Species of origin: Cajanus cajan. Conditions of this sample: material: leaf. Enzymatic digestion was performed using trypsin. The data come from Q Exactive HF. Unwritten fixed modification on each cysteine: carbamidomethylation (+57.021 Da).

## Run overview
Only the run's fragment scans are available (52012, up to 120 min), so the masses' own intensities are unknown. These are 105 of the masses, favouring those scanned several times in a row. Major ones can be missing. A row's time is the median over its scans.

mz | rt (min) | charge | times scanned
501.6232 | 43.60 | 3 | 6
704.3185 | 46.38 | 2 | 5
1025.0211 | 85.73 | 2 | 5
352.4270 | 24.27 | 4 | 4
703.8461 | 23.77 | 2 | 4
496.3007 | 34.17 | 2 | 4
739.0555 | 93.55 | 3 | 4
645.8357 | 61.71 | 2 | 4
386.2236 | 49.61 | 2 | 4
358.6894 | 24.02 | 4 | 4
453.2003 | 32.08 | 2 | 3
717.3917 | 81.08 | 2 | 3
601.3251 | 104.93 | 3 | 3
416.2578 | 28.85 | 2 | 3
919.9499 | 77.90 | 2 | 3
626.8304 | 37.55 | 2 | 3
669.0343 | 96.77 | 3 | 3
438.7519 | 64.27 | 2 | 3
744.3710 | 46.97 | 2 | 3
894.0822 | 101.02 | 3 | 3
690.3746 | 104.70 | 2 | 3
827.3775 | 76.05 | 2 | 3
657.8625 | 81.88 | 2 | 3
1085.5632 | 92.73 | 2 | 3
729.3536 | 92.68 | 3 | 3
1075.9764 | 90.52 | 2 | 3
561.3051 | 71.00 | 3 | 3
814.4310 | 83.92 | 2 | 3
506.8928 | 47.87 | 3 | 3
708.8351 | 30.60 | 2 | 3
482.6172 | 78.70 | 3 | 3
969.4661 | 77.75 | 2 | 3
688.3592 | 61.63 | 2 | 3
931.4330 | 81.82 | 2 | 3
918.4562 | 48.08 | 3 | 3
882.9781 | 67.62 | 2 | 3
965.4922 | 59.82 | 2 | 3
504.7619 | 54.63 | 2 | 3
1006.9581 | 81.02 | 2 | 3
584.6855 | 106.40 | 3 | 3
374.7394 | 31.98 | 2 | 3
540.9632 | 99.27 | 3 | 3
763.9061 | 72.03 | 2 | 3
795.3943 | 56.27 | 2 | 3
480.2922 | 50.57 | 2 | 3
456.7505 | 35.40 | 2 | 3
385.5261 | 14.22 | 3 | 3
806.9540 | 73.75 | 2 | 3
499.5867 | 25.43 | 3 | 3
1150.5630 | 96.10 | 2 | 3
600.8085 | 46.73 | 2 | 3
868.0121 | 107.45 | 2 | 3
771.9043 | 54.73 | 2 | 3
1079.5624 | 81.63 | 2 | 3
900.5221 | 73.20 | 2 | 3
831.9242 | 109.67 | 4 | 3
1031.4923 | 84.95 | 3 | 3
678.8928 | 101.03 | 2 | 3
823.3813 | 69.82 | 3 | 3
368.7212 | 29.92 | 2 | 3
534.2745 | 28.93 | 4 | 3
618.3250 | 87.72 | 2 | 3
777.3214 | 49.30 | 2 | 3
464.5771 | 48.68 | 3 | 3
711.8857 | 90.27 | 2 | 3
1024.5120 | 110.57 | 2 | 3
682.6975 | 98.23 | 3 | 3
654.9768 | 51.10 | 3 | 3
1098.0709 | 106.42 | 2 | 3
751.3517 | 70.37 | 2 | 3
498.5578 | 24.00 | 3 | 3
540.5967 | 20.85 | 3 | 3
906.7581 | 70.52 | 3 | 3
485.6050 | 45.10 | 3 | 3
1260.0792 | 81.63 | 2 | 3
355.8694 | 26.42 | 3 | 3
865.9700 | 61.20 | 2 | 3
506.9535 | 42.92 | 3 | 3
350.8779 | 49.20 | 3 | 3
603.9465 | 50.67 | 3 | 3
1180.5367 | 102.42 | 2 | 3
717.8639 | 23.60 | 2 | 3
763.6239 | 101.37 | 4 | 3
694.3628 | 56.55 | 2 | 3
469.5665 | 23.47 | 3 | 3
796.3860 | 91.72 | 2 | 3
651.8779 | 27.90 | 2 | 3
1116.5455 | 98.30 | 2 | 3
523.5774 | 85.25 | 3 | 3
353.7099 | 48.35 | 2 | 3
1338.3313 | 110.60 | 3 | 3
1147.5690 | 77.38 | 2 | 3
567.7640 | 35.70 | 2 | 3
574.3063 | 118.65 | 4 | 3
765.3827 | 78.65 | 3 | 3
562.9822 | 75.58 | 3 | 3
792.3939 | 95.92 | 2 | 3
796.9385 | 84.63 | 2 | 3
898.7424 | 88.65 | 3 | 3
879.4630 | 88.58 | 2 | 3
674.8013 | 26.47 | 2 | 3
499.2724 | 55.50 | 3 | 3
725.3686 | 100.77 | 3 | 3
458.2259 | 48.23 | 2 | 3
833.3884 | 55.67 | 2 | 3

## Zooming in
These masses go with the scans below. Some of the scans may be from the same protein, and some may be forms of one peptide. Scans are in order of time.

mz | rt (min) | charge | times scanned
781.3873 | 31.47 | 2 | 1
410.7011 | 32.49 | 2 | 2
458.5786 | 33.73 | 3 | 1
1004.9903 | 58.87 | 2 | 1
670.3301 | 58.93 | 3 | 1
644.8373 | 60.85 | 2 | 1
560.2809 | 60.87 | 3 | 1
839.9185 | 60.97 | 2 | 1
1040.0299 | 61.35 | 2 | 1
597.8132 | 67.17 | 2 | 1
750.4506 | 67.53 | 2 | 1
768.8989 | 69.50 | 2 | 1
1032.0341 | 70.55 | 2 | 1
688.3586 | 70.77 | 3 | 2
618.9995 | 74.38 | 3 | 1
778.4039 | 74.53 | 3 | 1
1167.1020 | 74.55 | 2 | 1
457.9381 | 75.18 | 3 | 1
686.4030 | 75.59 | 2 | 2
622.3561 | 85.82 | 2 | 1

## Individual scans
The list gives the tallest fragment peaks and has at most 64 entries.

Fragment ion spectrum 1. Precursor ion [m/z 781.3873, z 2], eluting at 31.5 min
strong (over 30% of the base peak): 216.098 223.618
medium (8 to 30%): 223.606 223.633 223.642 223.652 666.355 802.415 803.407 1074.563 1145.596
Explained peaks: y7 802.415 | y10 +SGK 1074.563 | y11 +A 1145.596 | b2 +SQ 216.098
Suggested sequence: SQAEASGKPQMAIDK via the M+1 peak (confidence 90%)
From: Elongation factor Ts, mitochondrial (EFTS, A0A151RI81)

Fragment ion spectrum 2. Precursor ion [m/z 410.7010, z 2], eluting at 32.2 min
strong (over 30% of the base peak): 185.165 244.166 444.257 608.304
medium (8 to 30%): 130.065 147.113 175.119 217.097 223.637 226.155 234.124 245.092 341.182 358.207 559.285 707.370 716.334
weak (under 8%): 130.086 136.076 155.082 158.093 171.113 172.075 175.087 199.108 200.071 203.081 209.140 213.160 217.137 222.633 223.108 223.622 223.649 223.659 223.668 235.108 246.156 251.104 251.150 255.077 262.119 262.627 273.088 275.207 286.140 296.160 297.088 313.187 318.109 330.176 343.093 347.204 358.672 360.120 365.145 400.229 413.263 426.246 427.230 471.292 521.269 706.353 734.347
Explained peaks: y1 +R 175.119 | y2 +A 246.156 | y3 +T 347.204 | y4 +P 444.257 | y4^2 222.633 | y5 +D 559.285 | y6 +F 706.353 | b2 +NF 262.119 | y1-17 158.093 | y3-17 330.176 | y4-18 426.246 | y4-17 427.230 | b2-17 245.092 | b3-17 360.120 | a2 234.124
Suggested sequence: NFDPTAR (confidence 99%)
From: Ribulose bisphosphate carboxylase/oxygenase activase, chloroplastic (KK1_029791, A0A151S137)
Probably mixed in: LVSYNPK [z=2] - y1 147.113 | b2 213.160 | y2 244.166 | y3 358.207 | y4 521.269 | y5 608.304 | y6 707.370

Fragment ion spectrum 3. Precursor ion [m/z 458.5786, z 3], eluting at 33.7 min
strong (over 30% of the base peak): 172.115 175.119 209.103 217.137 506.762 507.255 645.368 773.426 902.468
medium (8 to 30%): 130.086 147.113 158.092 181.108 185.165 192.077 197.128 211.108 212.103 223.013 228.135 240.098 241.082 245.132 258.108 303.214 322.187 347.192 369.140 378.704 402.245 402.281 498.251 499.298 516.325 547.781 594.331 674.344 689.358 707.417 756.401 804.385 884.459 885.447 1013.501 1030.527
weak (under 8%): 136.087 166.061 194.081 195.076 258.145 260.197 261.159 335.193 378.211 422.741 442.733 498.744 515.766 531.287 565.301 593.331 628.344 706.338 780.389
Explained peaks: y1 +R 175.119 | y2 +K 303.214 | y3 +V 402.281 | y4 +N 516.325 | y5 +E 645.368 | y6 +Q 773.426 | y7 +E 902.468 | y8 +Q 1030.527 | y8^2 515.766 | y9^2 +V 565.301 | b2 +ML 245.132 | y1-17 158.092 | y4-17 499.298 | y5-17 628.344 | y6-17 756.401 | y6-18^2 378.211 | y6-17^2 378.704 | y7-18 884.459 | y7-17 885.447 | y7-18^2 442.733 | y8-17 1013.501 | y8-18^2 506.762 | y8-17^2 507.255 | a2 217.137 | int(VQ) 228.135 | int(QE-18) 240.098 | int(QE) 258.108
Suggested sequence: MLVQEQENVKR (confidence 99%)
From: Ribulose bisphosphate carboxylase/oxygenase activase, chloroplastic (KK1_029791, A0A151S137)

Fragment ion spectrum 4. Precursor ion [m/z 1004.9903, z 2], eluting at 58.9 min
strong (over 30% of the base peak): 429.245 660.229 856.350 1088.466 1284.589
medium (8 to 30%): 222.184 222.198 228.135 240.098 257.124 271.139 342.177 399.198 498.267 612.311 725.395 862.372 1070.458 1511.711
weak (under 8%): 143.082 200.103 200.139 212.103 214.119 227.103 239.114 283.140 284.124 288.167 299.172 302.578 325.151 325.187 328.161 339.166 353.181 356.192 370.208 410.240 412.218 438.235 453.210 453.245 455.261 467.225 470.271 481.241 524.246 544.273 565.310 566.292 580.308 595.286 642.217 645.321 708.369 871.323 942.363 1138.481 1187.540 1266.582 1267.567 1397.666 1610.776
Explained peaks: y4 429.245 | y5 +D 544.273 | y6 +T 645.321 | y8 +GC 862.372 | y10 +PE 1088.466 | y11 +V 1187.540 | y12 +P 1284.589 | y13 +I 1397.666 | y14 +N 1511.711 | y15 +V 1610.776 | b2 +AA 143.082 | b3 +Q 271.139 | b4 +Q 399.198 | b5 +V 498.267 | b6 +N 612.311 | b7 +I 725.395 | y2-18 200.139 | y4-17 412.218 | y10-18 1070.458 | y12-18 1266.582 | y12-17 1267.567 | b5-17 481.241 | b6-17 595.286 | b7-17 708.369 | a5 470.271 | int(AQ) 200.103 | int(PN) 212.103 | int(VN) 214.119 | int(PE) 227.103 | int(QV) 228.135 | int(QQ) 257.124 | int(PNA) 283.140 | int(PEG) 284.124 | int(NIP) 325.187 | int(AQQ) 328.161 | int(QVN) 342.177 | int(QQV) 356.192 | int(QVNI) 455.261 | int(PEGCTD) 660.229
Suggested sequence: AAQQVNIPVPEGCTDPNAK (confidence 99%)
From: Ribulose bisphosphate carboxylase/oxygenase activase, chloroplastic (KK1_029791, A0A151S137)

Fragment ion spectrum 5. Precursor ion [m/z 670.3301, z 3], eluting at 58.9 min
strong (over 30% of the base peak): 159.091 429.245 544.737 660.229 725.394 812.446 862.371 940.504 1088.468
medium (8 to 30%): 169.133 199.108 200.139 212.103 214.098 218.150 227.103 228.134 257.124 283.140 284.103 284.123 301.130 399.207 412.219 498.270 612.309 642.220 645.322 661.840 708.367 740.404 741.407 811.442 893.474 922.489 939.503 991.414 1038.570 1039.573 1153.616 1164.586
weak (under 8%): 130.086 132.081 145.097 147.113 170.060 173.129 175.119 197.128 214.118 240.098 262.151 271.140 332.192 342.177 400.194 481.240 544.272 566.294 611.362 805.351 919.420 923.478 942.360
The same neutral mass as scan 4, at another charge and at about the same time. The peaks in common include that scan's b5, b6, b7, y4, y5, y6, y8 and y10.
Explained peaks: y1 +K 147.113 | y2 +A 218.150 | y3 +N 332.192 | y4 +P 429.245 | y5 +D 544.272 | y6 +T 645.322 | y7 +C 805.351 | y8 +G 862.371 | y9 +E 991.414 | y10 +P 1088.468 | y10^2 544.737 | b3 +AAQ 271.140 | b5 +QV 498.270 | b6 +N 612.309 | b7 +I 725.394 | y1-17 130.086 | y2-18 200.139 | y4-17 412.219 | b5-17 481.240 | b7-17 708.367 | int(PV-28) 169.133 | int(PV) 197.128 | int(PE-28) 199.108 | int(PN) 212.103 | int(VN) 214.118 | int(PE) 227.103 | int(QV) 228.134 | int(QQ) 257.124 | int(PNA) 283.140 | int(PEG) 284.123 | int(QVN) 342.177 | int(PEGCTD) 660.229
Suggested sequence: AAQQVNIPVPEGCTDPNAK (confidence 99%)
From: Ribulose bisphosphate carboxylase/oxygenase activase, chloroplastic (KK1_029791, A0A151S137)

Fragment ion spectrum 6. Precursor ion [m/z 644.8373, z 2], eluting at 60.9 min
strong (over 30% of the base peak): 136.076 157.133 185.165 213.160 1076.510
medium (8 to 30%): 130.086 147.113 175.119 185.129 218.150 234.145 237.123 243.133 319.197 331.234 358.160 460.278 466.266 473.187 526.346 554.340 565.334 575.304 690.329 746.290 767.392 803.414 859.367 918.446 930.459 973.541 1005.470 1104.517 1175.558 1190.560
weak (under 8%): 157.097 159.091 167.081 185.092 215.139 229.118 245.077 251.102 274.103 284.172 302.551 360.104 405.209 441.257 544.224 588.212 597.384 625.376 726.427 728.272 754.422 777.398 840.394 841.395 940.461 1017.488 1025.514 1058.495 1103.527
Explained peaks: y1 +K 147.113 | y2 +A 218.150 | y3 +L 331.234 | y4 +E 460.278 | y5 +D 575.304 | y6 +D 690.329 | y7 +L 803.414 | y8 +D 918.446 | y9 +S 1005.470 | y10 +A 1076.510 | b2 +VI 213.160 | y1-17 130.086 | y10-18 1058.495 | a2 185.165 | int(EL-28) 215.139 | int(DL) 229.118 | int(EL) 243.133 | int(DE) 245.077 | int(ASD) 274.103 | int(DEL) 358.160 | int(DDE) 360.104 | int(LDDE) 473.187
Suggested sequence: VIASDLDDELAK (confidence 99%)
From: Protein cbbY, chromosomal (KK1_037610, A0A151REH3)
Probably mixed in: IASSYSDVFTAK [z=2] - b2 185.129 | y3 319.197 | y4 466.266 | y5 565.334 | y7 767.392 | y8 930.459 | y9 1017.488 | y10 1104.517 | y11 1175.558

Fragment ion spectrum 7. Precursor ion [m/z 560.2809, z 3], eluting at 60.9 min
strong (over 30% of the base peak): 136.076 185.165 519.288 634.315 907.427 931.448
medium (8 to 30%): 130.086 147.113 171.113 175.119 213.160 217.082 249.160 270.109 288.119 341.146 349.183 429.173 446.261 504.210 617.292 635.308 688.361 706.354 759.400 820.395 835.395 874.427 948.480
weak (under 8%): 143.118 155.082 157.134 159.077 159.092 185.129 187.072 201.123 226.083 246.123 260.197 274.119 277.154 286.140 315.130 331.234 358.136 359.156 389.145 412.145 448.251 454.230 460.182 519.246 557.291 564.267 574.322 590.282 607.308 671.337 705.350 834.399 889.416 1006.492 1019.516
Explained peaks: y1 +K 147.113 | y2 +I 260.197 | y3 +A 331.234 | y4 +D 446.261 | y5 +Q 574.322 | y6 +N 688.361 | y7 +A 759.400 | y8 +D 874.427 | y9 +G 931.448 | b2 +YL 277.154 | b5 +SEA 564.267 | b6 +A 635.308 | y1-17 130.086 | y5-17 557.291 | y6-17 671.337 | b6-18 617.292 | a2 249.160 | a6 607.308 | int(SEA-18) 270.109 | int(LGD) 286.140 | int(SEA) 288.119 | int(QDA) 315.130 | int(NQD) 358.136 | int(SEAA) 359.156 | int(DANQ) 429.173 | imm Y 136.076
Suggested sequence: YLSEAALGDANQDAIK (confidence 99%)
From: Ribulose bisphosphate carboxylase/oxygenase activase, chloroplastic (KK1_029791, A0A151S137)
Probably mixed in: LVSWDAVSSR [z=2] - y1 175.119 | b2 213.160 | y3 349.183 | y4 448.251 | y5 519.288 | y6 634.315 | y7 820.395 | y8 907.427 | y9 1006.492

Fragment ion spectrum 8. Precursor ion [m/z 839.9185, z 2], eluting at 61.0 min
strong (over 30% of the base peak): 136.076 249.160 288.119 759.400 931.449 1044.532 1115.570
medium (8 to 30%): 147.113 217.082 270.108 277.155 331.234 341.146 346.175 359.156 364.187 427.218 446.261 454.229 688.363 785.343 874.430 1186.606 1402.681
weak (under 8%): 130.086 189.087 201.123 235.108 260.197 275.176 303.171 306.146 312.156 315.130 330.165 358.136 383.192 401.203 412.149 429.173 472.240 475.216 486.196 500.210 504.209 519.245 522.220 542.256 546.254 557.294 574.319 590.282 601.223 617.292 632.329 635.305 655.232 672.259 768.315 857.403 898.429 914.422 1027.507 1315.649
Same neutral mass as scan 7, at another charge and at about the same time. Recurring here: that scan's y2, y3, y4, y5, y6, y7, y8 and y9.
Explained peaks: y1 +K 147.113 | y2 +I 260.197 | y3 +A 331.234 | y4 +D 446.261 | y5 +Q 574.319 | y6 +N 688.363 | y7 +A 759.400 | y8 +D 874.430 | y9 +G 931.449 | y10 +L 1044.532 | y11 +A 1115.570 | y12 +A 1186.606 | y13 +E 1315.649 | y14 +S 1402.681 | b2 +YL 277.155 | b3 +S 364.187 | b6 +EAA 635.305 | y1-17 130.086 | y5-17 557.294 | y8-17 857.403 | y9-17 914.422 | y10-17 1027.507 | b3-18 346.175 | b4-18 475.216 | b5-18 546.254 | b6-18 617.292 | a2 249.160 | int(SE-28) 189.087 | int(LS) 201.123 | int(SE) 217.082 | int(SEA-18) 270.108 | int(SEA) 288.119 | int(LSE-18) 312.156 | int(QDA) 315.130 | int(LSE) 330.165 | int(NQD) 358.136 | int(SEAA) 359.156 | int(LSEA) 401.203 | int(DANQ) 429.173 | imm Y 136.076
Suggested sequence: YLSEAALGDANQDAIK (confidence 99%)
From: Ribulose bisphosphate carboxylase/oxygenase activase, chloroplastic (KK1_029791, A0A151S137)

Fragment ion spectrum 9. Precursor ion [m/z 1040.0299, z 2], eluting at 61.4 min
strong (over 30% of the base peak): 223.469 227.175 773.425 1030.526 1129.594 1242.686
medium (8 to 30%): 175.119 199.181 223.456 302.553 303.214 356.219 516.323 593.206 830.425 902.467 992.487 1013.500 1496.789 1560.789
Compared with scan 3, this peptide measures about 705.33 Da heavier. Recurring here: that scan's y1, y2, y4, y6, y7 and y8.
Explained peaks: y1 +R 175.119 | y2 +K 303.214 | y4 +NV 516.323 | y6 +QE 773.425 | y7 +E 902.467 | y8 +Q 1030.526 | y9 +V 1129.594 | y10 +L 1242.686 | y13 +GNM(+15.99) 1560.789 | b2 +LL 227.175 | b3 +E 356.219 | y8-17 1013.500 | y13-64 1496.789 | a2 199.181
Suggested sequence: LLEYGNM(+15.99)LVQEQENVKR (confidence 99%)
From: Ribulose bisphosphate carboxylase/oxygenase activase, chloroplastic (KK1_029791, A0A151S137)

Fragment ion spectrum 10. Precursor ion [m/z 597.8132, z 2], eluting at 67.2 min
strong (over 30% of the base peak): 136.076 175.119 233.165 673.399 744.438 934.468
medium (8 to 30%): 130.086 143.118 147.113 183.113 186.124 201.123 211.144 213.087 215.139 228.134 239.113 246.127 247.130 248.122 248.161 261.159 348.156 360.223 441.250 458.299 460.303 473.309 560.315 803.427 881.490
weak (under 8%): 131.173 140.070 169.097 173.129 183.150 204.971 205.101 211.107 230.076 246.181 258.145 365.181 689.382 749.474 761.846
Explained peaks: y1 +K 147.113 | y2 +V 246.181 | y3 +N 360.223 | y4 +L 473.309 | y6 +DT 689.382 | y7 +N 803.427 | y8 +M 934.468 | b2 +FI 261.159 | y1-17 130.086 | a2 233.165
Suggested sequence: FIMNDTLNVK (confidence 99%)
From: Elongation factor Ts, mitochondrial (EFTS, A0A151RI81)

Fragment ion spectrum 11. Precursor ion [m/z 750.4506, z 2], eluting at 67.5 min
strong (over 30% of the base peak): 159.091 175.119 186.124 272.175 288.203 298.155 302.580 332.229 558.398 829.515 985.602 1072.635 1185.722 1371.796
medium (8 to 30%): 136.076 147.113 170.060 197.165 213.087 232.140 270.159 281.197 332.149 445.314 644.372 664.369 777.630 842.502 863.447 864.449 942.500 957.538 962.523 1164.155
Explained peaks: y1 +K 147.113 | y3 +GK 332.229 | y4 +I 445.314 | y5 +L 558.398 | y8 +GVD 829.515 | y10 +GV 985.602 | y11 +S 1072.635 | y12 +I 1185.722 | y13 +W 1371.796 | b9 942.500 | b2-17 298.155 | int(GK) 186.124 | imm W 159.091
Suggested sequence: KWISGVGVDLIGKK (confidence 99%)
From: Ribulose bisphosphate carboxylase/oxygenase activase, chloroplastic (KK1_029791, A0A151S137)

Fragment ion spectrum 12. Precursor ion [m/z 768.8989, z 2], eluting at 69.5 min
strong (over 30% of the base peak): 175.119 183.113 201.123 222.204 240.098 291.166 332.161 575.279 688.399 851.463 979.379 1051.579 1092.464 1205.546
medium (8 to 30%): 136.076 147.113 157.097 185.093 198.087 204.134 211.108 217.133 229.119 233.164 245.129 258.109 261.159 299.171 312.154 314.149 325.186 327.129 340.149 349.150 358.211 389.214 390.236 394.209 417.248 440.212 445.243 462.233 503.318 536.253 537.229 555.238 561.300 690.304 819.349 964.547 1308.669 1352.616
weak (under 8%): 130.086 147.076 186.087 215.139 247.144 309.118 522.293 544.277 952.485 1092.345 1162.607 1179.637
Explained peaks: y1 +K 147.113 | y2 +G 204.134 | y3 +S 291.166 | y4 +V 390.236 | y5 +L 503.318 | y7 +GQ 688.399 | y8 +Y 851.463 | y9 +L 964.547 | y10 +S 1051.579 | y11 +Q 1179.637 | y12 +E 1308.669 | b2 +EV 229.119 | y1-17 130.086 | y11-17 1162.607 | b2-18 211.108 | b3-18 340.149 | b5-18 555.238 | a2 201.123 | int(GQL) 299.171 | int(YGQ) 349.150 | int(LYGQ) 462.233 | imm Y 136.076
Suggested sequence: EVEQSLYGQLVSGK (confidence 99%)
From: Protein cbbY, chromosomal (KK1_037610, A0A151REH3)
Probably mixed in: SPFIICEDADVDR [z=2] - y1 175.119 | b2 185.093 | b3 332.161 | y3 389.214 | b4 445.243 | y5 575.279 | y6 690.304 | y7 819.349 | y8 979.379 | y9 1092.464 | y10 1205.546 | y11 1352.616

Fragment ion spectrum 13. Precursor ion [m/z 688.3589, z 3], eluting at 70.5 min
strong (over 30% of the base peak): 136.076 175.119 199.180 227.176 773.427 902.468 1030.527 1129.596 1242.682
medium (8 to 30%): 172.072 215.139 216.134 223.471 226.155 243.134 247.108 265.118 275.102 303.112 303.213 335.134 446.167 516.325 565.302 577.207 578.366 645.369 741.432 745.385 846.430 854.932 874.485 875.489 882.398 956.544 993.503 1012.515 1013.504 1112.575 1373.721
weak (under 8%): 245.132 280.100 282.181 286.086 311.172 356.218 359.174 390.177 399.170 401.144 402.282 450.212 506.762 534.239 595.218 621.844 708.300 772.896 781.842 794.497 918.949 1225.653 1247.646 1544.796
Against scan 9, this peptide measures about 15.99 Da lighter. The peaks in common include scan 9's y1, y2, y4, y6, y7, y8, y9 and y10. Shifted by that mass: that scan's y13 to 1544.796.
Explained peaks: y1 +R 175.119 | y2 +K 303.213 | y3 +V 402.282 | y4 +N 516.325 | y5 +E 645.369 | y6 +Q 773.427 | y7 +E 902.468 | y8 +Q 1030.527 | y9 +V 1129.596 | y9^2 565.302 | y10 +L 1242.682 | y10^2 621.844 | y11 +M 1373.721 | y13 +GN 1544.796 | y13^2 772.896 | y15^2 +EY 918.949 | b2 +LL 227.176 | b3 +E 356.218 | y8-18 1012.515 | y8-17 1013.504 | y8-18^2 506.762 | y9-17 1112.575 | y10-17 1225.653 | a2 199.180 | int(GN) 172.072 | int(LE-28) 215.139 | int(LE) 243.134 | int(ML) 245.132 | int(GNM) 303.112 | int(YGN) 335.134 | int(NML) 359.174 | imm Y 136.076
Suggested sequence: LLEYGNMLVQEQENVKR (confidence 99%)
From: Ribulose bisphosphate carboxylase/oxygenase activase, chloroplastic (KK1_029791, A0A151S137)

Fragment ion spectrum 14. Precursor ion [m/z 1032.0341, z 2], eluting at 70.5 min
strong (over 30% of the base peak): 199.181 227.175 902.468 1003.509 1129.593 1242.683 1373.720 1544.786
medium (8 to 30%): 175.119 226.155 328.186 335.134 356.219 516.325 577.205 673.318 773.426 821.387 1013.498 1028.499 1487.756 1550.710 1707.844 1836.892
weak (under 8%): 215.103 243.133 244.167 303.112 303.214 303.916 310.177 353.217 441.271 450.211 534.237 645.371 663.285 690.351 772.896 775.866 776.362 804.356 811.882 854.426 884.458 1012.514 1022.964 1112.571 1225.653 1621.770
Same neutral mass as scan 13, in a different charge state and at about the same time. Recurring here: that scan's y5, y6, y7, y9, y10, y11, y13 and y13^2.
Explained peaks: y1 +R 175.119 | y2 +K 303.214 | y4 +NV 516.325 | y5 +E 645.371 | y6 +Q 773.426 | y7 +E 902.468 | y9 +VQ 1129.593 | y10 +L 1242.683 | y11 +M 1373.720 | y12 +N 1487.756 | y13 +G 1544.786 | y13^2 772.896 | y14 +Y 1707.844 | y14^2 854.426 | y15 +E 1836.892 | b2 +LL 227.175 | b3 +E 356.219 | b6 +YGN 690.351 | b7 +M 821.387 | y7-18 884.458 | y8-18 1012.514 | y8-17 1013.498 | y9-17 1112.571 | y10-17 1225.653 | b6-17 673.318 | b7-17 804.356 | a2 199.181 | int(LE) 243.133 | int(GNM) 303.112 | int(YGN) 335.134
Suggested sequence: LLEYGNMLVQEQENVKR (confidence 99%)
From: Ribulose bisphosphate carboxylase/oxygenase activase, chloroplastic (KK1_029791, A0A151S137)

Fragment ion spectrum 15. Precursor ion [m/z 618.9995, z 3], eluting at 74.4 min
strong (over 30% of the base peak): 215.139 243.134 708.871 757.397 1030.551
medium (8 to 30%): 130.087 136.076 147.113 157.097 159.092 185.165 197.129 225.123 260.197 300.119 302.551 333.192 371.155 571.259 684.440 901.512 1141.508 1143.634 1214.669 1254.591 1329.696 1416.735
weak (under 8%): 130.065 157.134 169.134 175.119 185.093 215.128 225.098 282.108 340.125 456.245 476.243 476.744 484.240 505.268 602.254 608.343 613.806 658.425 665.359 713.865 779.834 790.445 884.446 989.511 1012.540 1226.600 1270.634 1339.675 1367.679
Explained peaks: y1 +K 147.113 | y2 +L 260.197 | y5 +REI 658.425 | y7 +NE 901.512 | y8 +E 1030.551 | y9 +L 1143.634 | y10 +A 1214.669 | y11 +D 1329.696 | y11^2 665.359 | y12 +S 1416.735 | y12^2 708.871 | y13^2 +P 757.397 | y13^3 505.268 | b2 +EL 243.134 | y1-17 130.087 | y8-18 1012.540 | b2-18 225.123 | a2 215.139 | int(PS-28) 157.097 | int(VP-28) 169.134 | int(PS) 185.093 | int(VP) 197.129 | int(PSD-18) 282.108 | int(PSD) 300.119 | int(PSDA) 371.155 | int(PSDAL) 484.240
Suggested sequence: ELVPSDALENEREILK (confidence 99%)
From: Elongation factor Ts, mitochondrial (EFTS, A0A151RI81)

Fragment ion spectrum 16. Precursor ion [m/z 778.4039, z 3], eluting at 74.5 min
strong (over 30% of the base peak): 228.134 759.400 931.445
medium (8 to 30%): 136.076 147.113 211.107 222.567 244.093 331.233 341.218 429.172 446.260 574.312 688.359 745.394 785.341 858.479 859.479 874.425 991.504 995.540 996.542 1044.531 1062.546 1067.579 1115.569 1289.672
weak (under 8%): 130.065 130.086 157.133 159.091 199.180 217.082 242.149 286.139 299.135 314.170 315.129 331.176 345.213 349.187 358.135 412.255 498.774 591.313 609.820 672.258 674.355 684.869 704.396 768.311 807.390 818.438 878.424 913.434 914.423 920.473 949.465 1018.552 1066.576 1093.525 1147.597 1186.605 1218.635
Against scan 8, this peptide measures about 654.37 Da heavier. The peaks in common include scan 8's y4, y6, y7, y8, y9, y10, y11 and y12. Shifted by that mass: that scan's b3 to 1018.552 (b9 here), b6 to 1289.672 (b12 here).
Explained peaks: y1 +K 147.113 | y3 +AI 331.233 | y4 +D 446.260 | y6 +NQ 688.359 | y7 +A 759.400 | y8 +D 874.425 | y9 +G 931.445 | y10 +L 1044.531 | y11 +A 1115.569 | y12 +A 1186.605 | b2 +VQ 228.134 | b3 +L 341.218 | b4 +A 412.255 | b7 +DKY 818.438 | b9 +LS 1018.552 | b10 +E 1147.597 | b11 +A 1218.635 | b11^2 609.820 | b12 +A 1289.672 | y1-17 130.086 | y9-18 913.434 | y9-17 914.423 | b2-17 211.107 | int(SE) 217.082 | int(QL) 242.149 | int(QD) 244.093 | int(LGD) 286.139 | int(QDA) 315.129 | int(NQD) 358.135 | int(DANQ) 429.172 | imm Y 136.076
Suggested sequence: VQLADKYLSEAALGDANQDAIK (confidence 99%)
From: Ribulose bisphosphate carboxylase/oxygenase activase, chloroplastic (KK1_029791, A0A151S137)

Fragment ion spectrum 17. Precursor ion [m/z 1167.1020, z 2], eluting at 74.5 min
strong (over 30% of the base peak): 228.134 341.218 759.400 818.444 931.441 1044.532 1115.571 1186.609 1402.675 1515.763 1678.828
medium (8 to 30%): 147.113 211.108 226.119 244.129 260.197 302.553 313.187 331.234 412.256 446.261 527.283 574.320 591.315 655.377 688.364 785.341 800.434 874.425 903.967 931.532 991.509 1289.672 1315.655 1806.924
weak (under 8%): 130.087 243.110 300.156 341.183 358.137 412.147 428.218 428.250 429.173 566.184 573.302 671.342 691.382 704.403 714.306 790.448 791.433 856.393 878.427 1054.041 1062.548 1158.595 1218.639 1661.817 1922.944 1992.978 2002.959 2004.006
Same neutral mass as scan 16, in a different charge state and at about the same time. The peaks in common include that scan's y4, y6, y7, y8, y9, y10, y11 and y12.
Explained peaks: y1 +K 147.113 | y2 +I 260.197 | y3 +A 331.234 | y4 +D 446.261 | y5 +Q 574.320 | y6 +N 688.364 | y7 +A 759.400 | y8 +D 874.425 | y9 +G 931.441 | y10 +L 1044.532 | y11 +A 1115.571 | y12 +A 1186.609 | y13 +E 1315.655 | y14 +S 1402.675 | y15 +L 1515.763 | y16 +Y 1678.828 | y17 +K 1806.924 | y17^2 903.967 | y19 +AD 1992.978 | b2 +VQ 228.134 | b3 +L 341.218 | b4 +A 412.256 | b5 +D 527.283 | b6 +K 655.377 | b7 +Y 818.444 | b8 +L 931.532 | b11 +SEA 1218.639 | b12 +A 1289.672 | b19 2002.959 | y1-17 130.087 | y4-18 428.250 | y6-17 671.342 | y16-17 1661.817 | b2-17 211.108 | b7-18 800.434 | a7 790.448 | parent-17^2 1158.595 | int(NQ) 243.110 | int(DK) 244.129 | int(LAD) 300.156 | int(QLA) 313.187 | int(NQD) 358.137 | int(DANQ) 429.173
Suggested sequence: VQLADKYLSEAALGDANQDAIK (confidence 99%)
From: Ribulose bisphosphate carboxylase/oxygenase activase, chloroplastic (KK1_029791, A0A151S137)

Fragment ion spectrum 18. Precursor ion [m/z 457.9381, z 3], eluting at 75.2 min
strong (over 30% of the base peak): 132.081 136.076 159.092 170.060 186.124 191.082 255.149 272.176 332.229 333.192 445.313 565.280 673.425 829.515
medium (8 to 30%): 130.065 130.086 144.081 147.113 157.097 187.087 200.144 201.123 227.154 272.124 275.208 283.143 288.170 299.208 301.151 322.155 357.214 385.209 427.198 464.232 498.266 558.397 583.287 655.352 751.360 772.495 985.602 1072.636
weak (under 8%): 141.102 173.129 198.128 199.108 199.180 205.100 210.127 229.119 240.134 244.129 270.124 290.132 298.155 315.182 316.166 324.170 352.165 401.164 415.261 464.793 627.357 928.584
Compared with scan 11, the neutral mass is about 128.09 Da lighter. Recurring here: scan 11's y1, y3, y4, y5, y8, y10 and y11.
Explained peaks: y1 +K 147.113 | y2 +K 275.208 | y3 +G 332.229 | y4 +I 445.313 | y5 +L 558.397 | y6 +D 673.425 | y7 +V 772.495 | y8 +G 829.515 | y8^2 415.261 | y9 +V 928.584 | y9^2 464.793 | y10 +G 985.602 | y11 +S 1072.636 | y1-17 130.086 | a2 272.176 | int(GV) 157.097 | int(IS-28) 173.129 | int(GK) 186.124 | int(IS) 201.123 | int(DL) 229.119 | int(SGV) 244.129 | int(GVD) 272.124 | int(IGK) 299.208 | int(SGVG) 301.151 | int(ISGV) 357.214 | int(GVDL) 385.209 | imm W 159.092
Suggested sequence: WISGVGVDLIGKK (confidence 99%)
From: Ribulose bisphosphate carboxylase/oxygenase activase, chloroplastic (KK1_029791, A0A151S137)

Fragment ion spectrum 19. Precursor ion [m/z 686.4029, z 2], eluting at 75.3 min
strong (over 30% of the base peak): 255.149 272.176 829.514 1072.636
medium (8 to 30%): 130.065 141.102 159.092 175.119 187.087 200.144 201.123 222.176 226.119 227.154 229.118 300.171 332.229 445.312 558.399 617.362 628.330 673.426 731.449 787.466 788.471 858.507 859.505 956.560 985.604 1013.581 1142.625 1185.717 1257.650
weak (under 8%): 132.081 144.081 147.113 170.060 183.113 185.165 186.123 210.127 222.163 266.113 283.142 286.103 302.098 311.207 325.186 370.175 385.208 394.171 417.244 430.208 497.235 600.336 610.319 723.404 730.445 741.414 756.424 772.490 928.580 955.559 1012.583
The same neutral mass as scan 18, at another charge and at about the same time. Recurring here: that scan's y4, y5, y6, y7, y8, y9, y10 and y11.
Explained peaks: y1 +K 147.113 | y3 +GK 332.229 | y4 +I 445.312 | y5 +L 558.399 | y6 +D 673.426 | y7 +V 772.490 | y8 +G 829.514 | y9 +V 928.580 | y10 +G 985.604 | y11 +S 1072.636 | y12 +I 1185.717 | b2 +WI 300.171 | a2 272.176 | int(IS-18) 183.113 | int(GK) 186.123 | int(IS) 201.123 | int(DL) 229.118 | int(GVDL) 385.208 | imm W 159.092
Suggested sequence: WISGVGVDLIGKK (confidence 99%)
From: Ribulose bisphosphate carboxylase/oxygenase activase, chloroplastic (KK1_029791, A0A151S137)

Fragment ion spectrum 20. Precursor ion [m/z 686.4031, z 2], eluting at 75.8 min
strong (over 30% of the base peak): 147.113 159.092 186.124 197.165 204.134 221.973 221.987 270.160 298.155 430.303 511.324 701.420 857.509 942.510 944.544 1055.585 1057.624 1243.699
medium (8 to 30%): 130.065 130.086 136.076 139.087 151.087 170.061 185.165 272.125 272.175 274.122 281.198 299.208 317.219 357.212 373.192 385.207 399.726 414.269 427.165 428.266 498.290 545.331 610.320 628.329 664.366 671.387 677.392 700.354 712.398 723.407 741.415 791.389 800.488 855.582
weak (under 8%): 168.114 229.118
Compared with scan 11, this peptide measures about 128.10 Da lighter. Recurring here: that scan's b9 and y1. Shifted by that mass: that scan's y3 to 204.134 (y2 here), y4 to 317.219 (y3 here), y5 to 430.303 (y4 here), y8 to 701.420 (y7 here), y10 to 857.509 (y9 here).
Explained peaks: y1 +K 147.113 | y2 +G 204.134 | y3 +I 317.219 | y4 +L 430.303 | y5 +D 545.331 | y7 +GV 701.420 | y8 +V 800.488 | y9 +G 857.509 | y10 +S 944.544 | y11 +I 1057.624 | y12 +W 1243.699 | b3 +KWI 428.266 | b6 +SGV 671.387 | b9 +GVD 942.510 | b10 +L 1055.585 | y1-17 130.086 | y2-18 186.124 | y3-18 299.208 | b2-17 298.155 | int(DL) 229.118 | int(GVD) 272.125 | int(ISGV) 357.212 | int(GVDL) 385.207 | imm W 159.092
Suggested sequence: KWISGVGVDLIGK (confidence 99%)
From: Ribulose bisphosphate carboxylase/oxygenase activase, chloroplastic (KK1_029791, A0A151S137)

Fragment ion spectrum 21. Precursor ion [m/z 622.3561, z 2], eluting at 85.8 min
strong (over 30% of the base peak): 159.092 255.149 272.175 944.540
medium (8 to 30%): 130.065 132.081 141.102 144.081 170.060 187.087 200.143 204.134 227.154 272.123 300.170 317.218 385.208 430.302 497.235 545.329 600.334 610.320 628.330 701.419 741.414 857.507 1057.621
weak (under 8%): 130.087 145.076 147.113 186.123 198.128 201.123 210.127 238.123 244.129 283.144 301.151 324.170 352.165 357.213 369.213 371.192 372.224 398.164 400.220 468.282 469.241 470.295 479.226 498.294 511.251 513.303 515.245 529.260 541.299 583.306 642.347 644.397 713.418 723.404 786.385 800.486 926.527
Against scan 19, the neutral mass is about 128.09 Da lighter. Shared peaks include that scan's b2 and y1. Shifted by that mass: that scan's y3 to 204.134 (y2 here), y4 to 317.218 (y3 here), y5 to 430.302 (y4 here), y6 to 545.329 (y5 here), y7 to 644.397 (y6 here).
Explained peaks: y1 +K 147.113 | y2 +G 204.134 | y3 +I 317.218 | y4 +L 430.302 | y5 +D 545.329 | y6 +V 644.397 | y7 +G 701.419 | y8 +V 800.486 | y9 +G 857.507 | y10 +S 944.540 | y11 +I 1057.621 | b2 +WI 300.170 | y1-17 130.087 | y2-18 186.123 | y10-18 926.527 | a2 272.175 | int(IS) 201.123 | int(SGV) 244.129 | int(GVD) 272.123 | int(SGVG) 301.151 | int(ISGV) 357.213 | int(VGVD) 371.192 | int(GVDL) 385.208 | imm W 159.092
Suggested sequence: WISGVGVDLIGK (confidence 99%)
From: Ribulose bisphosphate carboxylase/oxygenase activase, chloroplastic (KK1_029791, A0A151S137)

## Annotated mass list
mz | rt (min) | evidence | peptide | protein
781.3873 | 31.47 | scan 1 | SQAEASGKPQMAIDK via the M+1 peak | EFTS
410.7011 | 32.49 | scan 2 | NFDPTAR | Ribulose bisphosphate carboxylase/oxygenase activase, chloroplastic (A0A151S137)
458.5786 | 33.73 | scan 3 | MLVQEQENVKR | Ribulose bisphosphate carboxylase/oxygenase activase, chloroplastic (A0A151S137)
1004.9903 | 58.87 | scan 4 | AAQQVNIPVPEGCTDPNAK | Ribulose bisphosphate carboxylase/oxygenase activase, chloroplastic (A0A151S137)
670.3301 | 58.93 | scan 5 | AAQQVNIPVPEGCTDPNAK | Ribulose bisphosphate carboxylase/oxygenase activase, chloroplastic (A0A151S137)
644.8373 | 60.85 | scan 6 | VIASDLDDELAK | Protein cbbY, chromosomal (A0A151REH3)
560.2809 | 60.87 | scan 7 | YLSEAALGDANQDAIK | Ribulose bisphosphate carboxylase/oxygenase activase, chloroplastic (A0A151S137)
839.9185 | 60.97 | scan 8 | YLSEAALGDANQDAIK | Ribulose bisphosphate carboxylase/oxygenase activase, chloroplastic (A0A151S137)
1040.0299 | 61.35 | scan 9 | LLEYGNM(+15.99)LVQEQENVKR | Ribulose bisphosphate carboxylase/oxygenase activase, chloroplastic (A0A151S137)
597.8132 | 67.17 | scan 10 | FIMNDTLNVK | EFTS
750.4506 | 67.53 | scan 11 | KWISGVGVDLIGKK | Ribulose bisphosphate carboxylase/oxygenase activase, chloroplastic (A0A151S137)
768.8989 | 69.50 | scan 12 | EVEQSLYGQLVSGK | Protein cbbY, chromosomal (A0A151REH3)
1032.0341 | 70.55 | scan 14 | LLEYGNMLVQEQENVKR | Ribulose bisphosphate carboxylase/oxygenase activase, chloroplastic (A0A151S137)
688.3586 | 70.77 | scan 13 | LLEYGNMLVQEQENVKR | Ribulose bisphosphate carboxylase/oxygenase activase, chloroplastic (A0A151S137)
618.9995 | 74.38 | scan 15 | ELVPSDALENEREILK | EFTS
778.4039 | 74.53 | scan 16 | VQLADKYLSEAALGDANQDAIK | Ribulose bisphosphate carboxylase/oxygenase activase, chloroplastic (A0A151S137)
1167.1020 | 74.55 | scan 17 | VQLADKYLSEAALGDANQDAIK | Ribulose bisphosphate carboxylase/oxygenase activase, chloroplastic (A0A151S137)
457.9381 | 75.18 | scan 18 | WISGVGVDLIGKK | Ribulose bisphosphate carboxylase/oxygenase activase, chloroplastic (A0A151S137)
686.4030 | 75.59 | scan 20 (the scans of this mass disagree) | KWISGVGVDLIGK | Ribulose bisphosphate carboxylase/oxygenase activase, chloroplastic (A0A151S137)
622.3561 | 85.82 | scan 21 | WISGVGVDLIGK | Ribulose bisphosphate carboxylase/oxygenase activase, chloroplastic (A0A151S137)

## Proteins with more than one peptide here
- Scans 1, 10 and 15: 3 peptides of Elongation factor Ts, mitochondrial (EFTS, A0A151RI81). These scans cover residues 243-273 and 293-302 of its 332 residues.
- Scans 2, 3, 4, 5, 7, 8, 9, 11, 13, 14, 16, 17, 18, 19, 20 and 21: 10 peptides of Ribulose bisphosphate carboxylase/oxygenase activase, chloroplastic (KK1_029791, A0A151S137). These scans cover residues 347-360, 381-419 and 427-452 of its 462 residues.
- Scans 6 and 12: 2 peptides of Protein cbbY, chromosomal (KK1_037610, A0A151REH3). These scans cover residues 214-239 of its 361 residues.